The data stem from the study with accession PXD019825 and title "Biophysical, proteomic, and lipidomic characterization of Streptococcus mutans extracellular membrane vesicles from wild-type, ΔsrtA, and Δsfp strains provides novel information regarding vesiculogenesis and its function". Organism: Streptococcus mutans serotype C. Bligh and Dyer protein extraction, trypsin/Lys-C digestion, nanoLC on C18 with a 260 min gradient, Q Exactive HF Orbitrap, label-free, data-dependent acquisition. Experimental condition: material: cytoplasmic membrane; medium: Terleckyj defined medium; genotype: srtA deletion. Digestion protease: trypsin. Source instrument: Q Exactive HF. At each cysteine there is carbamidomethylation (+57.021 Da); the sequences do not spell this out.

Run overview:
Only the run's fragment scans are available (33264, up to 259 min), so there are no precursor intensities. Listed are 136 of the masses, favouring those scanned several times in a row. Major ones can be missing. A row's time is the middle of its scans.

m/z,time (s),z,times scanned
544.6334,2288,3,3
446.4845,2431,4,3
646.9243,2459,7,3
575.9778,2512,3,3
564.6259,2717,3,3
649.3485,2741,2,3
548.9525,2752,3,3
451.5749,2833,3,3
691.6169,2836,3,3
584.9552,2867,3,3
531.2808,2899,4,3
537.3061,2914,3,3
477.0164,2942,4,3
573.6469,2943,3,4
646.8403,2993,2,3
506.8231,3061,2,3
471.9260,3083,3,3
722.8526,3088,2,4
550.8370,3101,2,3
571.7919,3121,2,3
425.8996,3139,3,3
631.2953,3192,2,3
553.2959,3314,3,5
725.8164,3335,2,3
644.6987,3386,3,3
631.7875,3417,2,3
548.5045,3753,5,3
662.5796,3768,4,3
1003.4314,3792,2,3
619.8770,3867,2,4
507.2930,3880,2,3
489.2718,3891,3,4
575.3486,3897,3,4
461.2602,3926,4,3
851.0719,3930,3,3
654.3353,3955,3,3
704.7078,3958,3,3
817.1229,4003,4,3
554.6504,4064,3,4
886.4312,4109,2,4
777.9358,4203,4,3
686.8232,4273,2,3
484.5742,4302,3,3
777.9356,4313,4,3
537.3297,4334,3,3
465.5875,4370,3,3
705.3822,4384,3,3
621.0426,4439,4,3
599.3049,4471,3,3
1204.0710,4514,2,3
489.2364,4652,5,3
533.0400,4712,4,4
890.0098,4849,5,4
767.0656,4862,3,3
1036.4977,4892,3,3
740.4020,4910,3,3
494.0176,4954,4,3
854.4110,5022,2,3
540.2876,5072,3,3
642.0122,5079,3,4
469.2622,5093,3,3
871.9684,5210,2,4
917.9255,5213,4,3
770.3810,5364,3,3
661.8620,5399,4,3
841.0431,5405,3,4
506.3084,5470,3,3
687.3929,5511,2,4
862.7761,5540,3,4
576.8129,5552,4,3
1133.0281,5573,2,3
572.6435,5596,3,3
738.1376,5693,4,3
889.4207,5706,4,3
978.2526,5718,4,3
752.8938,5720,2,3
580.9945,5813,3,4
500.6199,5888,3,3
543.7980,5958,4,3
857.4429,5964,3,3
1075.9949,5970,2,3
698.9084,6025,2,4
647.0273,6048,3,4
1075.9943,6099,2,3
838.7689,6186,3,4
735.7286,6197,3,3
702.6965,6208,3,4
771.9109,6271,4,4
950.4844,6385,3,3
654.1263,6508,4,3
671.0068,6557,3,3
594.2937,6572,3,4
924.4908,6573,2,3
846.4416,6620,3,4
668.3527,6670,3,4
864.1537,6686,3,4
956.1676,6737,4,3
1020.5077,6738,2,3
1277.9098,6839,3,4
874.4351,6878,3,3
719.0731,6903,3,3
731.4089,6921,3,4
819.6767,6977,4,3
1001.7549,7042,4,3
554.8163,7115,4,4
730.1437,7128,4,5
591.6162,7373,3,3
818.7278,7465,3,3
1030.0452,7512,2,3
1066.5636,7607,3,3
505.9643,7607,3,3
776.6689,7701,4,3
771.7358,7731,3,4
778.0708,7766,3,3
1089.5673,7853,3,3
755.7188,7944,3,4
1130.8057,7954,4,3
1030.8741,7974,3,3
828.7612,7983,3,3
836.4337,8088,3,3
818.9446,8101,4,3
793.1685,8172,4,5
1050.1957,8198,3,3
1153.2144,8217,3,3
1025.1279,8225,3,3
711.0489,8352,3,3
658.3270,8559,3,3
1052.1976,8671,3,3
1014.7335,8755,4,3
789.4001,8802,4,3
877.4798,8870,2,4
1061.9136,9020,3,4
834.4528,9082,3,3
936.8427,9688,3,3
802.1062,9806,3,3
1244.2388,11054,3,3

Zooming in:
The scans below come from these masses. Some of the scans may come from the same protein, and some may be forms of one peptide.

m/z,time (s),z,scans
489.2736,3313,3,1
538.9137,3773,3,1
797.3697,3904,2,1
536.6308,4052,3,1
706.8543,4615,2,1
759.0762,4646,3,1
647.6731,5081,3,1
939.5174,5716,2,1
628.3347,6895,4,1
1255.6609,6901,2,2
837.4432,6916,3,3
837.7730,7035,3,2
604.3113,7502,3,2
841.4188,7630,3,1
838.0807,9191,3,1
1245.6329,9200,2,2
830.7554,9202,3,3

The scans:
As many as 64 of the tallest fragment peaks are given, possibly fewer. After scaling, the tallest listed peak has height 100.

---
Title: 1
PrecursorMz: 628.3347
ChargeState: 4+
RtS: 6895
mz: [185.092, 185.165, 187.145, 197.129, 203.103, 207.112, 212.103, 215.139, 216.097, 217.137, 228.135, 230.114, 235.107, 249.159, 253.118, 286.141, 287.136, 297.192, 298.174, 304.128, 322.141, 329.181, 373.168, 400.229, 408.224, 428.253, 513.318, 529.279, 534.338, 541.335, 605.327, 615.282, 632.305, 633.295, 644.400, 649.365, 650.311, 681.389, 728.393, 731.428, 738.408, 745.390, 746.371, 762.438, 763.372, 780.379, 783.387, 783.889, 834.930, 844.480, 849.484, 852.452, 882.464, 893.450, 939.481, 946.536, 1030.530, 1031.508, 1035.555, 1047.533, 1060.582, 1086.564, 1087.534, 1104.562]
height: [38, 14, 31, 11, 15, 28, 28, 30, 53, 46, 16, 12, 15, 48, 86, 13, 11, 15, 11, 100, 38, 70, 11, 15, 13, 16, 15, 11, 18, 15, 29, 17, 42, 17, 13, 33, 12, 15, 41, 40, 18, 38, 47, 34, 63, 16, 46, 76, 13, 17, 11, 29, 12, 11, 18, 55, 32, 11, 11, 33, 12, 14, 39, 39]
Identified fragments: y2+ 253.12, y7+ 780.38, y10+ 1047.53, y11+ 1104.56, b3+ 322.14, b6+ 650.31, y2-H2O+ 235.11, y7-NH3+ 763.37, y10-NH3+ 1030.53, y11-H2O+ 1086.56, y11-NH3+ 1087.53, b3-H2O+ 304.13, b6-H2O+ 632.31, b6-NH3+ 633.30, b7-H2O+ 745.39, b7-NH3+ 746.37, internal GPG 212.10, internal ITN 329.18
What it could be:
#1 GTYITNLVLTTTQGPGIKVDANSF	90%

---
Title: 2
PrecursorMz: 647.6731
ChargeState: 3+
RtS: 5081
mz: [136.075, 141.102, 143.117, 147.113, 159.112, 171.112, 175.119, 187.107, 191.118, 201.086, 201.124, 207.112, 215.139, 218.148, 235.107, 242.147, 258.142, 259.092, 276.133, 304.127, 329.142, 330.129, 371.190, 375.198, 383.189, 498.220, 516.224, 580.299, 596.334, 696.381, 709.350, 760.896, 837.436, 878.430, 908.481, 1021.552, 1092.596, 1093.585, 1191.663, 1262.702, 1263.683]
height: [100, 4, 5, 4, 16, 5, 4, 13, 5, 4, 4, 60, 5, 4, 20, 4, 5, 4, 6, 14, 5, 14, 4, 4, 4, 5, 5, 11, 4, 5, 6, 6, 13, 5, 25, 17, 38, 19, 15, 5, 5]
Identified fragments: y1+ 147.11, y2+ 218.15, y5+ 580.30, y6+ 709.35, y7+ 837.44, y8+ 908.48, y9+ 1021.55, y10+ 1092.60, y11+ 1191.66, y11++ 596.33, y12+ 1262.70, y13++ 696.38, y14++ 760.90, b2+ 235.11, y2-NH3+ 201.12, b3-H2O+ 304.13, a2+ 207.11, internal AV-CO 143.12, internal SV-CO 159.11, internal AV 171.11, internal SV 187.11, internal EA 201.09, internal AVA 242.15, internal KE 258.14, internal EE 259.09, internal EEA 330.13, internal EAVA 371.19, Y immonium 136.08
What it could be:
#1 AYSVEEAVALAKETNFAK	99%

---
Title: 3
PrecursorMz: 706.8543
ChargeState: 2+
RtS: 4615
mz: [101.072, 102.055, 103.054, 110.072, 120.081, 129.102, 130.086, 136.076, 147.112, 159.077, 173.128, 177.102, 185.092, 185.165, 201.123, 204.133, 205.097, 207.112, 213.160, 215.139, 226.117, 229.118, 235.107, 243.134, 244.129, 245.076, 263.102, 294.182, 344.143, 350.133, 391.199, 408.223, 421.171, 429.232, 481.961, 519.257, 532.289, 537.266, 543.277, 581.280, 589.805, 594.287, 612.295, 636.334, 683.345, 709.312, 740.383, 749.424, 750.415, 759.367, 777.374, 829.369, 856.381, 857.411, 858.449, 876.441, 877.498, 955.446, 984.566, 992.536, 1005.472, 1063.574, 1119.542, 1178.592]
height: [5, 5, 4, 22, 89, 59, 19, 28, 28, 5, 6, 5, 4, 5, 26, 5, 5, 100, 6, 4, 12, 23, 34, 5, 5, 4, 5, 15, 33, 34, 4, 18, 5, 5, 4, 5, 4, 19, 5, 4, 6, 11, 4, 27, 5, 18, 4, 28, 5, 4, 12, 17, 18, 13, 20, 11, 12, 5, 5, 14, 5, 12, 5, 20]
Identified fragments: y1+ 147.11, y2+ 294.18, y3+ 408.22, y4+ 537.27, y5+ 636.33, y6+ 749.42, y8+ 992.54, y9+ 1063.57, y9++ 532.29, y10+ 1178.59, y10++ 589.81, b2+ 235.11, b3+ 350.13, b4+ 421.17, b7+ 777.37, b8+ 876.44, b9+ 1005.47, b10+ 1119.54, y1-H2O+ 129.10, y1-NH3+ 130.09, y3-NH3+ 391.20, y4-H2O+ 519.26, b7-H2O+ 759.37, a2+ 207.11, internal LV-CO 185.17, internal VE-CO 201.12, internal LV 213.16, internal VE 229.12, internal DK 244.13, internal FD 263.10, E immonium 102.06, F immonium 120.08
What it could be:
#1 SFDADKLVENFK	99%

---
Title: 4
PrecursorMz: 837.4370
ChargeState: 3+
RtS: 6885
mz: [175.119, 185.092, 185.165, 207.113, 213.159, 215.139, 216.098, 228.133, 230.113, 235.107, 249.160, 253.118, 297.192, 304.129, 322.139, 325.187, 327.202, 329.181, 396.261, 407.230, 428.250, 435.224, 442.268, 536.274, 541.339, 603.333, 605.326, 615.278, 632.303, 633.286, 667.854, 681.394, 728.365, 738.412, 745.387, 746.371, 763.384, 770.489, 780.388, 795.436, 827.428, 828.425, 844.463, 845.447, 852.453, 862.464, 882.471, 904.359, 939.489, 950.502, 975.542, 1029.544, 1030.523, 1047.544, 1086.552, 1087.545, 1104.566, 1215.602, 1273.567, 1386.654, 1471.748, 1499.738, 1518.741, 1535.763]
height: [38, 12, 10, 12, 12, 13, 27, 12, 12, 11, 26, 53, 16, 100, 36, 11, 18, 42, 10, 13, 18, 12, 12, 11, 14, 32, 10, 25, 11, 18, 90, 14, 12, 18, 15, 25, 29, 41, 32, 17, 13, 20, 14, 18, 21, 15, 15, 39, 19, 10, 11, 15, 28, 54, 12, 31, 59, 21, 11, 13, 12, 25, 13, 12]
The same neutral mass as scan 1, at another charge and at about the same time. The peaks in common include scan 1's b3+, y2+, y7+, y10+ and y11+.
Identified fragments: y2+ 253.12, y7+ 780.39, y9+ 950.50, y10+ 1047.54, y11+ 1104.57, y15+ 1535.76, b3+ 322.14, b4+ 435.22, b5+ 536.27, b8+ 862.46, b9+ 975.54, y2-H2O+ 235.11, y10-H2O+ 1029.54, y10-NH3+ 1030.52, y11-H2O+ 1086.55, y11-NH3+ 1087.55, y12-NH3+ 1215.60, y15-NH3+ 1518.74, b3-H2O+ 304.13, b6-H2O+ 632.30, b6-NH3+ 633.29, b7-H2O+ 745.39, b7-NH3+ 746.37, b8-H2O+ 844.46, b8-NH3+ 845.45, a4+ 407.23, internal LV-CO 185.17, internal LV 213.16, internal IT 215.14, internal TN 216.10, internal NL 228.13, internal TQ 230.11, internal GPGI 325.19, internal NLV 327.20, internal ITN 329.18, internal PGIK 396.26, internal TNLV 428.25, internal ITNL 442.27
What it could be:
#1 GTYITNLVLTTTQGPGIKVDANSF	90%

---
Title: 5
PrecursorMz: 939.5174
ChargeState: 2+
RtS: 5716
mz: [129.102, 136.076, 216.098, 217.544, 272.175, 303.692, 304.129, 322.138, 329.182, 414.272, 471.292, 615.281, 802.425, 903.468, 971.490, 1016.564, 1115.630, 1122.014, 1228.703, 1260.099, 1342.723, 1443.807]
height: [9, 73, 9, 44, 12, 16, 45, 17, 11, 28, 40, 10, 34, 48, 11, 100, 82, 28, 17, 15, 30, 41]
Identified fragments: y4+ 414.27, y5+ 471.29, y8+ 802.43, y9+ 903.47, y10+ 1016.56, y11+ 1115.63, y12+ 1228.70, y14+ 1443.81, b3+ 322.14, y1-H2O+ 129.10, b3-H2O+ 304.13, internal TN 216.10, internal ITN 329.18, Y immonium 136.08
What it could be:
#1 GTYITNLVLTTTQ[Deamidated]GPGIK	95%

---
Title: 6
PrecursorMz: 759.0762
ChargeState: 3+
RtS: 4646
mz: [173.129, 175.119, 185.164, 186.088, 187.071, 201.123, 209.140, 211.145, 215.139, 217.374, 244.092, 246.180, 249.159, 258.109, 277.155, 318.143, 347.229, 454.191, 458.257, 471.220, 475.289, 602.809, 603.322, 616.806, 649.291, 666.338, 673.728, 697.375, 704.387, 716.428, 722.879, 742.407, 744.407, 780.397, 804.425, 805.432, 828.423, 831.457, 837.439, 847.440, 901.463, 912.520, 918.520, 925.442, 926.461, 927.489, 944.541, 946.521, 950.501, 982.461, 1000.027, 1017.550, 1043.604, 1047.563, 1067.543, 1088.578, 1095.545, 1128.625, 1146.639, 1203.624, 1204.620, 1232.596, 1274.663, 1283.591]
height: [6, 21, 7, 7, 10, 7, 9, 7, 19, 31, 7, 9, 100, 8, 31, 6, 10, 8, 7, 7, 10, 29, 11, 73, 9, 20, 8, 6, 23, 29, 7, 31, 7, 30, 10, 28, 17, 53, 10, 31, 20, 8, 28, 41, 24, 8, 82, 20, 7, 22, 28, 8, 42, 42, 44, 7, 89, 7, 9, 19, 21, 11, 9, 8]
Identified fragments: y2+ 246.18, y3+ 347.23, y4+ 475.29, y6+ 716.43, y7+ 831.46, y8+ 944.54, y9+ 1043.60, y17++ 1000.03, b2+ 277.16, b7+ 925.44, b8+ 982.46, b9+ 1095.55, b10+ 1232.60, b10++ 616.81, b11++ 666.34, b12++ 722.88, b13++ 780.40, y4-NH3+ 458.26, y18-H2O++ 1047.56, b14-NH3++ 828.42, a2+ 249.16, a9+ 1067.54, internal TV-CO 173.13, internal TV 201.12
What it could be:
#1 YIFTERN[Deamidated]GIHVIDLQQTVK	98%

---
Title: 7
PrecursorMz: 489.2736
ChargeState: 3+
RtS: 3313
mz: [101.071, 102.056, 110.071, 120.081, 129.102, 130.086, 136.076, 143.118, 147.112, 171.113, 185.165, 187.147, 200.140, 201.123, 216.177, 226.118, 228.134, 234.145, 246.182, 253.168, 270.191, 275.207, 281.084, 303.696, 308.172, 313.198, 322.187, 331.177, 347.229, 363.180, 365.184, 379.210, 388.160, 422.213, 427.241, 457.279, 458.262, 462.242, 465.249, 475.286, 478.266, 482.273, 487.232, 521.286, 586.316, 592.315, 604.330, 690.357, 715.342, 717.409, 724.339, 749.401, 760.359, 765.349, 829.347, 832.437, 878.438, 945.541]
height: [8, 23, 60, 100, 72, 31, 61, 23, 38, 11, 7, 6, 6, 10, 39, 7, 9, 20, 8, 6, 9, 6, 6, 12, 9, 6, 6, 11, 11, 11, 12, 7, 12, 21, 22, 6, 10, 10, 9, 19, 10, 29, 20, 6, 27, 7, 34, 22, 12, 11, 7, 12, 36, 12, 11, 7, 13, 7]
Against scan 6, the neutral mass is about 809.41 Da lighter. Shared peaks include scan 6's y2+, y3+ and y4+.
Identified fragments: y1+ 147.11, y2+ 246.18, y3+ 347.23, y4+ 475.29, y5+ 604.33, y6+ 717.41, y7+ 832.44, y8+ 945.54, b4+ 422.21, b5+ 521.29, b7+ 749.40, y1-H2O+ 129.10, y1-NH3+ 130.09, y4-H2O+ 457.28, y4-NH3+ 458.26, y5-H2O+ 586.32, internal GIH 308.17, internal HVID 465.25, Q immonium 101.07, H immonium 110.07
What it could be:
#1 NGIHVIDLQ[Deamidated]QTVK	98%

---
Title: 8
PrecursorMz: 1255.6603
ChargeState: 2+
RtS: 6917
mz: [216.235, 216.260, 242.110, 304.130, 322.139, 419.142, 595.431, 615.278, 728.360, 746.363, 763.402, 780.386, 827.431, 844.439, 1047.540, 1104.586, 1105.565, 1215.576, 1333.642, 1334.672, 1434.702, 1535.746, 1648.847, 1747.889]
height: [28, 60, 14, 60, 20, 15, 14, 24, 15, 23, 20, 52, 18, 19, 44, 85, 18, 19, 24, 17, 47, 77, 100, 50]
Same neutral mass as scan 1, in a different charge state and at about the same time. Shared peaks include scan 1's b3+, y7+, y10+ and y11+.
Identified fragments: y7+ 780.39, y10+ 1047.54, y11+ 1104.59, y14+ 1434.70, y15+ 1535.75, y16+ 1648.85, y17+ 1747.89, b3+ 322.14, b7+ 763.40, b3-H2O+ 304.13, b7-NH3+ 746.36
What it could be:
#1 GTYITNLVLTTTQGPGIKVDANSF	90%

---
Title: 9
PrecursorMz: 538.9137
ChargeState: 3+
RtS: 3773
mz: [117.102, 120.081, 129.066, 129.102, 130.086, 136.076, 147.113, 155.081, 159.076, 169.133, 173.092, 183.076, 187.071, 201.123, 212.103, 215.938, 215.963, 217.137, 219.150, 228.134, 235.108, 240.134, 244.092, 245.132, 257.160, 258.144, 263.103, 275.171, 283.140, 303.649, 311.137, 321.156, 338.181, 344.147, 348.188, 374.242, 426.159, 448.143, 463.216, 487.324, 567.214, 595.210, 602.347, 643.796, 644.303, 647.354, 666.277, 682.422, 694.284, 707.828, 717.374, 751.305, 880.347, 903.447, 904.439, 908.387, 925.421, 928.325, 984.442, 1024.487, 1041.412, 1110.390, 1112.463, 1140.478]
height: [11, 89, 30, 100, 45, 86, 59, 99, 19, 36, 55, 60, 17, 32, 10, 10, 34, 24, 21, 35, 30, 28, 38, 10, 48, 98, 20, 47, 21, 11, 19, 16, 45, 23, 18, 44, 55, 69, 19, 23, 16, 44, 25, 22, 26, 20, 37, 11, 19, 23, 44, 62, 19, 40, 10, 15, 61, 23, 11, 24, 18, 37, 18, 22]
Identified fragments: y1+ 147.11, y2+ 275.17, y3+ 374.24, y4+ 487.32, y5+ 602.35, y6+ 717.37, y8+ 925.42, y8++ 463.22, y9+ 1024.49, y11++ 643.80, y13++ 707.83, y1-H2O+ 129.10, y1-NH3+ 130.09, y2-H2O+ 257.16, y2-NH3+ 258.14, y8-NH3+ 908.39, b2-H2O+ 183.08, b4-H2O+ 311.14, b5-H2O+ 426.16, b9-H2O+ 880.35, b11-H2O+ 1110.39, a2+ 173.09, internal AG 129.07, internal AD-CO 159.08, internal AD 187.07, internal VQ 228.13, internal DF-CO 235.11, internal GAD 244.09, internal DF 263.10, internal DDL 344.15, F immonium 120.08, y11++ 13C 644.30
What it could be:
#1 EAGADFVGEDDLVQK with a sodium ion in place of a proton (+21.982 Da) (unlocalised)	90%

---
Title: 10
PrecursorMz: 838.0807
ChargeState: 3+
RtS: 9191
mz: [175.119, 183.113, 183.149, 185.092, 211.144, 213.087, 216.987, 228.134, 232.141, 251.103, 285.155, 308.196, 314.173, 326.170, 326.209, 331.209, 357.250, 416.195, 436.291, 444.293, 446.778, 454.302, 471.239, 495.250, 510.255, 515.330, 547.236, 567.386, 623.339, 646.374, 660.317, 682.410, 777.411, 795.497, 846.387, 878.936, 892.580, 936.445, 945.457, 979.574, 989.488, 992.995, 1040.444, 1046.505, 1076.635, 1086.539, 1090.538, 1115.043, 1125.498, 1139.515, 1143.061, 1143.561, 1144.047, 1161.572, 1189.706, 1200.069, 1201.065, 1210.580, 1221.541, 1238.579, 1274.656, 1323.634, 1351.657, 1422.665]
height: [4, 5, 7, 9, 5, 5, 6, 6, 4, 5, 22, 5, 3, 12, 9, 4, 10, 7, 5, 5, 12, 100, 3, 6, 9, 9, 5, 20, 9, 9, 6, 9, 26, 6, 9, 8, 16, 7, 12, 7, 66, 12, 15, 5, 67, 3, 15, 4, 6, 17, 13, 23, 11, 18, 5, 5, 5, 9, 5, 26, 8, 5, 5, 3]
Identified fragments: y1+ 175.12, y2+ 232.14, y3+ 331.21, y4+ 444.29, y5+ 515.33, y6+ 646.37, y7+ 777.41, y9+ 989.49, y9++ 495.25, y10+ 1090.54, y11+ 1161.57, y12+ 1274.66, y16++ 878.94, y17++ 936.45, y18++ 993.00, y21++ 1143.06, y22++ 1200.07, b2+ 228.13, b3+ 285.16, b9+ 1040.44, b10+ 1139.52, b11+ 1238.58, b12+ 1351.66, y11-H2O+ 1143.56, b11-NH3+ 1221.54, a11+ 1210.58, internal PD-CO 185.09, internal PD 213.09
What it could be:
#1 INGGWLDFDVVIATPDMMAIVGR and a sodium ion in place of a proton (+21.982 Da), position not fixed by the fragments	90%

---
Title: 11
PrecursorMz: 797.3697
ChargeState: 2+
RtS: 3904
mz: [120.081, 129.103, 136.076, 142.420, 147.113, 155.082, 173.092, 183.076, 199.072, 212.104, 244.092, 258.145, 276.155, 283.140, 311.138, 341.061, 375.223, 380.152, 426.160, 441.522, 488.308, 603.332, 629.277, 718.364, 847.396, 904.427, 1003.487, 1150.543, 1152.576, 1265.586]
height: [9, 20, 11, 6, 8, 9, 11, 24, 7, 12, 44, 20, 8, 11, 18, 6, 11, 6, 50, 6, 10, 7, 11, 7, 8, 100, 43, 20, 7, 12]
Compared with scan 9, this peptide measures about 20.99 Da lighter. Shared peaks include that scan's y1+. Shifted by that mass: that scan's y8+ to 904.43, y9+ to 1003.49.
Identified fragments: y1+ 147.11, y2+ 276.16, y3+ 375.22, y4+ 488.31, y5+ 603.33, y6+ 718.36, y7+ 847.40, y8+ 904.43, y9+ 1003.49, y10+ 1150.54, y11+ 1265.59, y1-H2O+ 129.10, y2-H2O+ 258.15, b2-H2O+ 183.08, b4-H2O+ 311.14, b5-H2O+ 426.16, a2+ 173.09, internal GAD 244.09, F immonium 120.08
What it could be:
#1 EAGADFVGEDDLVQ[Deamidated]K	99%

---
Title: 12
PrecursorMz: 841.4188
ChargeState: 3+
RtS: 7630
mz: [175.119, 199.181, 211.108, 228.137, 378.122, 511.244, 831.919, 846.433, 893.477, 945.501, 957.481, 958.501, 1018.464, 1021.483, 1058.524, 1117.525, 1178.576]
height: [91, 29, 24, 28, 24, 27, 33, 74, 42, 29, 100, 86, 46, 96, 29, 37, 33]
Identified fragments: y1+ 175.12, y9+ 1021.48, y9++ 511.24, b2+ 228.14, b9+ 1018.46, b10+ 1117.53, y9-CH4SO+ 957.48, y10-CH4SO+ 1058.52, b2-NH3+ 211.11
What it could be:
#1 INGGWLDFDVVIATPDM[Oxidation]M[Oxidation]AIVGR	60%

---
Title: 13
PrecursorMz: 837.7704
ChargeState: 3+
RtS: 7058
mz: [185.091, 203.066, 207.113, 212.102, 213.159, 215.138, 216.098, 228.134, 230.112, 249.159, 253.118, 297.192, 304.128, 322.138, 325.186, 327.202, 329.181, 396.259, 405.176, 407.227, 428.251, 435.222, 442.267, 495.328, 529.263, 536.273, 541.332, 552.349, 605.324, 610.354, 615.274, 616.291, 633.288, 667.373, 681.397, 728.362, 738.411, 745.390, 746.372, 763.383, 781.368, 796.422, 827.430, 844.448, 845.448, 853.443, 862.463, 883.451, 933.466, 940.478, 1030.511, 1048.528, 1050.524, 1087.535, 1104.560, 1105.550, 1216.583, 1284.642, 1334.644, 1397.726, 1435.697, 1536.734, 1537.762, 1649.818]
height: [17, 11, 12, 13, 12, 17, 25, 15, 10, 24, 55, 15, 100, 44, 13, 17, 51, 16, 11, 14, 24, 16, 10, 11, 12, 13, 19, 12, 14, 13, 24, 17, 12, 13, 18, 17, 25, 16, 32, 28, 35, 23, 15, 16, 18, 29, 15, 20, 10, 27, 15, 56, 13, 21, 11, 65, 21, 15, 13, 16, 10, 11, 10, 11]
Against scan 1, the neutral mass is about 0.98 Da heavier. Recurring here: that scan's b3+ and y2+. Moved by the same mass: that scan's y7+ to 781.37, y10+ to 1048.53, y11+ to 1105.55.
Identified fragments: y2+ 253.12, y7+ 781.37, y10+ 1048.53, y11+ 1105.55, y13+ 1334.64, y14+ 1435.70, y15+ 1536.73, y16+ 1649.82, b3+ 322.14, b4+ 435.22, b5+ 536.27, b8+ 862.46, y9-H2O+ 933.47, y10-H2O+ 1030.51, y11-H2O+ 1087.54, y12-NH3+ 1216.58, b3-H2O+ 304.13, b6-NH3+ 633.29, b7-H2O+ 745.39, b7-NH3+ 746.37, b8-H2O+ 844.45, a4+ 407.23, internal N[Deamidated]S 203.07, internal GPG 212.10, internal LV 213.16, internal IT 215.14, internal TN 216.10, internal NL 228.13, internal TQ 230.11, internal GPGI 325.19, internal NLV 327.20, internal ITN 329.18, internal PGIK 396.26, internal TNLV 428.25, internal ITNL 442.27, internal PGIKV 495.33, internal PGIKVD 610.35
What it could be:
#1 GTYITNLVLTTTQGPGIKVDAN[Deamidated]SF	85%

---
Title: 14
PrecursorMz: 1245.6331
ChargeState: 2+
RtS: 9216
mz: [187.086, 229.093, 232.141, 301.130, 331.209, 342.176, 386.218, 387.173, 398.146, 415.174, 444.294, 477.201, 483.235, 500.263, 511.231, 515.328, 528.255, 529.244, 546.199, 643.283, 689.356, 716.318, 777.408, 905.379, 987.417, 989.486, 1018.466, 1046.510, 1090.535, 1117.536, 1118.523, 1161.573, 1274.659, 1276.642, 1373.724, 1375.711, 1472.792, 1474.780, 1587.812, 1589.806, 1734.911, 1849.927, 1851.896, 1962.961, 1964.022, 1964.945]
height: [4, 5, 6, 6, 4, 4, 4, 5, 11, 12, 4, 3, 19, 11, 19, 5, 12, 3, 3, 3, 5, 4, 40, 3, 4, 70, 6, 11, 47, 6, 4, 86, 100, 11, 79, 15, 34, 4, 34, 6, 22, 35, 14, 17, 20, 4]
Compared with scan 10, the neutral mass is about 21.97 Da lighter. The peaks in common include scan 10's y3+, y4+, y5+, y7+, y9+, y10+, y11+ and y12+. Shifted by that mass: that scan's b9+ to 1018.47, b10+ to 1117.54.
Identified fragments: y2+ 232.14, y3+ 331.21, y4+ 444.29, y5+ 515.33, y7+ 777.41, y9+ 989.49, y10+ 1090.54, y11+ 1161.57, y12+ 1274.66, y13+ 1373.72, y14+ 1472.79, y15+ 1587.81, y16+ 1734.91, y17+ 1849.93, b4+ 342.18, b5+ 528.26, b9+ 1018.47, b10+ 1117.54, b5-NH3+ 511.23, a5+ 500.26, internal NGG 229.09, internal GGW 301.13, internal NGGW 415.17
What it could be:
#1 INGGWLDFDVVIATPDMMAIVGR	99%

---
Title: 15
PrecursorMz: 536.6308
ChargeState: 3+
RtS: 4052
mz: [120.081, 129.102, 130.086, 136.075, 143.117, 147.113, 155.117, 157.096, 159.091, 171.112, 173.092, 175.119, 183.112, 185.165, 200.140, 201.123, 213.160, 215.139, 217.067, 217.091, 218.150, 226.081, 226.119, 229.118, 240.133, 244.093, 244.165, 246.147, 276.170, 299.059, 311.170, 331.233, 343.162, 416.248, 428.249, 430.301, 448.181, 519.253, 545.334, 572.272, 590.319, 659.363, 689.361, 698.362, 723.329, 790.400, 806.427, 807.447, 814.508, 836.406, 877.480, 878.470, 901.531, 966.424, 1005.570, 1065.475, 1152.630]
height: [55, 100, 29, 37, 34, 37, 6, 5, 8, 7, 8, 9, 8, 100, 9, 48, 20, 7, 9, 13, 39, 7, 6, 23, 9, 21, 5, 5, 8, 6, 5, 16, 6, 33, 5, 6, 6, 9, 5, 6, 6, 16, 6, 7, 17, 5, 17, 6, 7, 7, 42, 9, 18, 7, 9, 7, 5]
Identified fragments: y1+ 147.11, y2+ 218.15, y3+ 331.23, y4+ 430.30, y5+ 545.33, y6+ 659.36, y7+ 806.43, y8+ 877.48, y9+ 1005.57, y10+ 1152.63, y12++ 698.36, b2+ 213.16, y1-H2O+ 129.10, y1-NH3+ 130.09, y2-H2O+ 200.14, y2-NH3+ 201.12, y12-H2O++ 689.36, a2+ 185.17, internal EN-H2O 226.08, internal VE 229.12, internal EN 244.09, internal FK 276.17, internal VEN 343.16, internal AFND 448.18, internal ENFK 519.25, F immonium 120.08
What it could be:
#1 LVENFKAFNDVIAK	99%

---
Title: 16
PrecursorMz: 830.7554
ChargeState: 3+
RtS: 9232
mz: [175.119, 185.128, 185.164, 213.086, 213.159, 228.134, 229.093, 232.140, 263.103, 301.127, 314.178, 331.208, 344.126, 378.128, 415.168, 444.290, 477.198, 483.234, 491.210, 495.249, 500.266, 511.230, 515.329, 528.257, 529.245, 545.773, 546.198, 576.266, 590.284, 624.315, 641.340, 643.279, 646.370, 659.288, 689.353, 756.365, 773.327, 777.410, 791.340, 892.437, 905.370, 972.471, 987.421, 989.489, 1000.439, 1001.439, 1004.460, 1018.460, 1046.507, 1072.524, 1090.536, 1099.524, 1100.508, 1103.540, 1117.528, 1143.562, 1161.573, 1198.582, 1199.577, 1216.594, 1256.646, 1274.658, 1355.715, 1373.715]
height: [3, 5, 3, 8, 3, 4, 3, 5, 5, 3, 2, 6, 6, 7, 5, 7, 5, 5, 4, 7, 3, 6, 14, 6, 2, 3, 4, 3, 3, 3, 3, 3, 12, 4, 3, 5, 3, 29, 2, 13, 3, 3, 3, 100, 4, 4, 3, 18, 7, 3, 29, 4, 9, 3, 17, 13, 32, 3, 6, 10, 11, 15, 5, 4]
Same neutral mass as scan 14, at another charge and at about the same time. Shared peaks include scan 14's y4+, y5+, y7+, y9+, y10+, y11+, y12+ and y13+.
Identified fragments: y1+ 175.12, y2+ 232.14, y3+ 331.21, y4+ 444.29, y5+ 515.33, y6+ 646.37, y7+ 777.41, y8+ 892.44, y9+ 989.49, y9++ 495.25, y10+ 1090.54, y10++ 545.77, y11+ 1161.57, y12+ 1274.66, y13+ 1373.72, b2+ 228.13, b5+ 528.26, b6+ 641.34, b7+ 756.37, b9+ 1018.46, b10+ 1117.53, b11+ 1216.59, y3-NH3+ 314.18, y9-NH3+ 972.47, y10-H2O+ 1072.52, y11-H2O+ 1143.56, y12-H2O+ 1256.65, y13-H2O+ 1355.72, b5-NH3+ 511.23, b6-NH3+ 624.32, b9-NH3+ 1001.44, b10-H2O+ 1099.52, b10-NH3+ 1100.51, b11-H2O+ 1198.58, b11-NH3+ 1199.58, internal IA 185.13, internal VI-CO 185.16, internal PD 213.09, internal VI 213.16, internal NGG 229.09, internal DF 263.10, internal GGW 301.13, internal PDM 344.13, internal DFD 378.13, internal DFDV 477.20, internal LDFD 491.21, internal PDMMAI 659.29
What it could be:
#1 INGGWLDFDVVIATPDMMAIVGR	99%

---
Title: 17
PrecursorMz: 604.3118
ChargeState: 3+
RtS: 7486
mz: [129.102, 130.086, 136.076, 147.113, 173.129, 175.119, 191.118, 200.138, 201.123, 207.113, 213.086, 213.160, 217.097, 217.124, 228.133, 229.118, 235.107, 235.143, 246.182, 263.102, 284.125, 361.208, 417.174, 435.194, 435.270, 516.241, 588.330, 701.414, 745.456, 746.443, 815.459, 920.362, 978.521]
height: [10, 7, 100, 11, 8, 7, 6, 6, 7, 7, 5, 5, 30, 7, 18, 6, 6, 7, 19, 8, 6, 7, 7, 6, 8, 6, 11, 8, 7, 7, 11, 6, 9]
Identified fragments: y1+ 147.11, y2+ 246.18, y3+ 361.21, y5+ 588.33, y6+ 701.41, y7+ 815.46, y8+ 978.52, b2+ 263.10, b4+ 435.19, y1-H2O+ 129.10, y1-NH3+ 130.09, b4-H2O+ 417.17, b5-H2O+ 516.24, a2+ 235.11, internal TV-CO 173.13, internal NL-CO 200.14, internal TV 201.12, internal NL 228.13, internal VE 229.12, Y immonium 136.08
What it could be:
#1 FDATVEVAYNLNIDVK	99%

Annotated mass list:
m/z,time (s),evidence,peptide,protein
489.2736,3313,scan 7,NGIHVIDLQ[Deamidated]QTVK,rpsB
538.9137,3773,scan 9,"EAGADFVGEDDLVQK, carrying a sodium ion in place of a proton (+21.982 Da) at an undetermined site",rplA
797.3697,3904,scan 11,EAGADFVGEDDLVQ[Deamidated]K,rplA
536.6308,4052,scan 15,LVENFKAFNDVIAK,rplA
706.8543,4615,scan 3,SFDADKLVENFK,rplA
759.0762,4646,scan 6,YIFTERN[Deamidated]GIHVIDLQQTVK,rpsB
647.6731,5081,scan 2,AYSVEEAVALAKETNFAK,rplA
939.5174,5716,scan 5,GTYITNLVLTTTQ[Deamidated]GPGIK,rplA
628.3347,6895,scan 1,GTYITNLVLTTTQGPGIKVDANSF,rplA
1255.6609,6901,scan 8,GTYITNLVLTTTQGPGIKVDANSF,rplA
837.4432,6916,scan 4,GTYITNLVLTTTQGPGIKVDANSF,rplA
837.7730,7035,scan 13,GTYITNLVLTTTQGPGIKVDAN[Deamidated]SF,rplA
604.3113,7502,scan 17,FDATVEVAYNLNIDVK,rplA
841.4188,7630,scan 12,INGGWLDFDVVIATPDM[Oxidation]M[Oxidation]AIVGR (uncertain),"rplA, if the peptide is right"
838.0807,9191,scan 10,"INGGWLDFDVVIATPDMMAIVGR and a sodium ion in place of a proton (+21.982 Da), position not fixed by the fragments",rplA
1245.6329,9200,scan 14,INGGWLDFDVVIATPDMMAIVGR,rplA
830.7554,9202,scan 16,INGGWLDFDVVIATPDMMAIVGR,rplA

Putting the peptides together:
- Scans 1, 2, 3, 4, 5, 8, 9, 10, 11, 13, 14, 15, 16 and 17: 8 peptides of Large ribosomal subunit protein uL1 (rplA, Q8DSY0). These scans cover residues 20-53, 89-126, 179-198 and 206-229 of its 229 residues. Scan 12 may belong here too.
- Scans 6 and 7: 2 peptides of Small ribosomal subunit protein uS2 (rpsB, Q8DS11). These scans cover residues 30-48 of its 261 residues.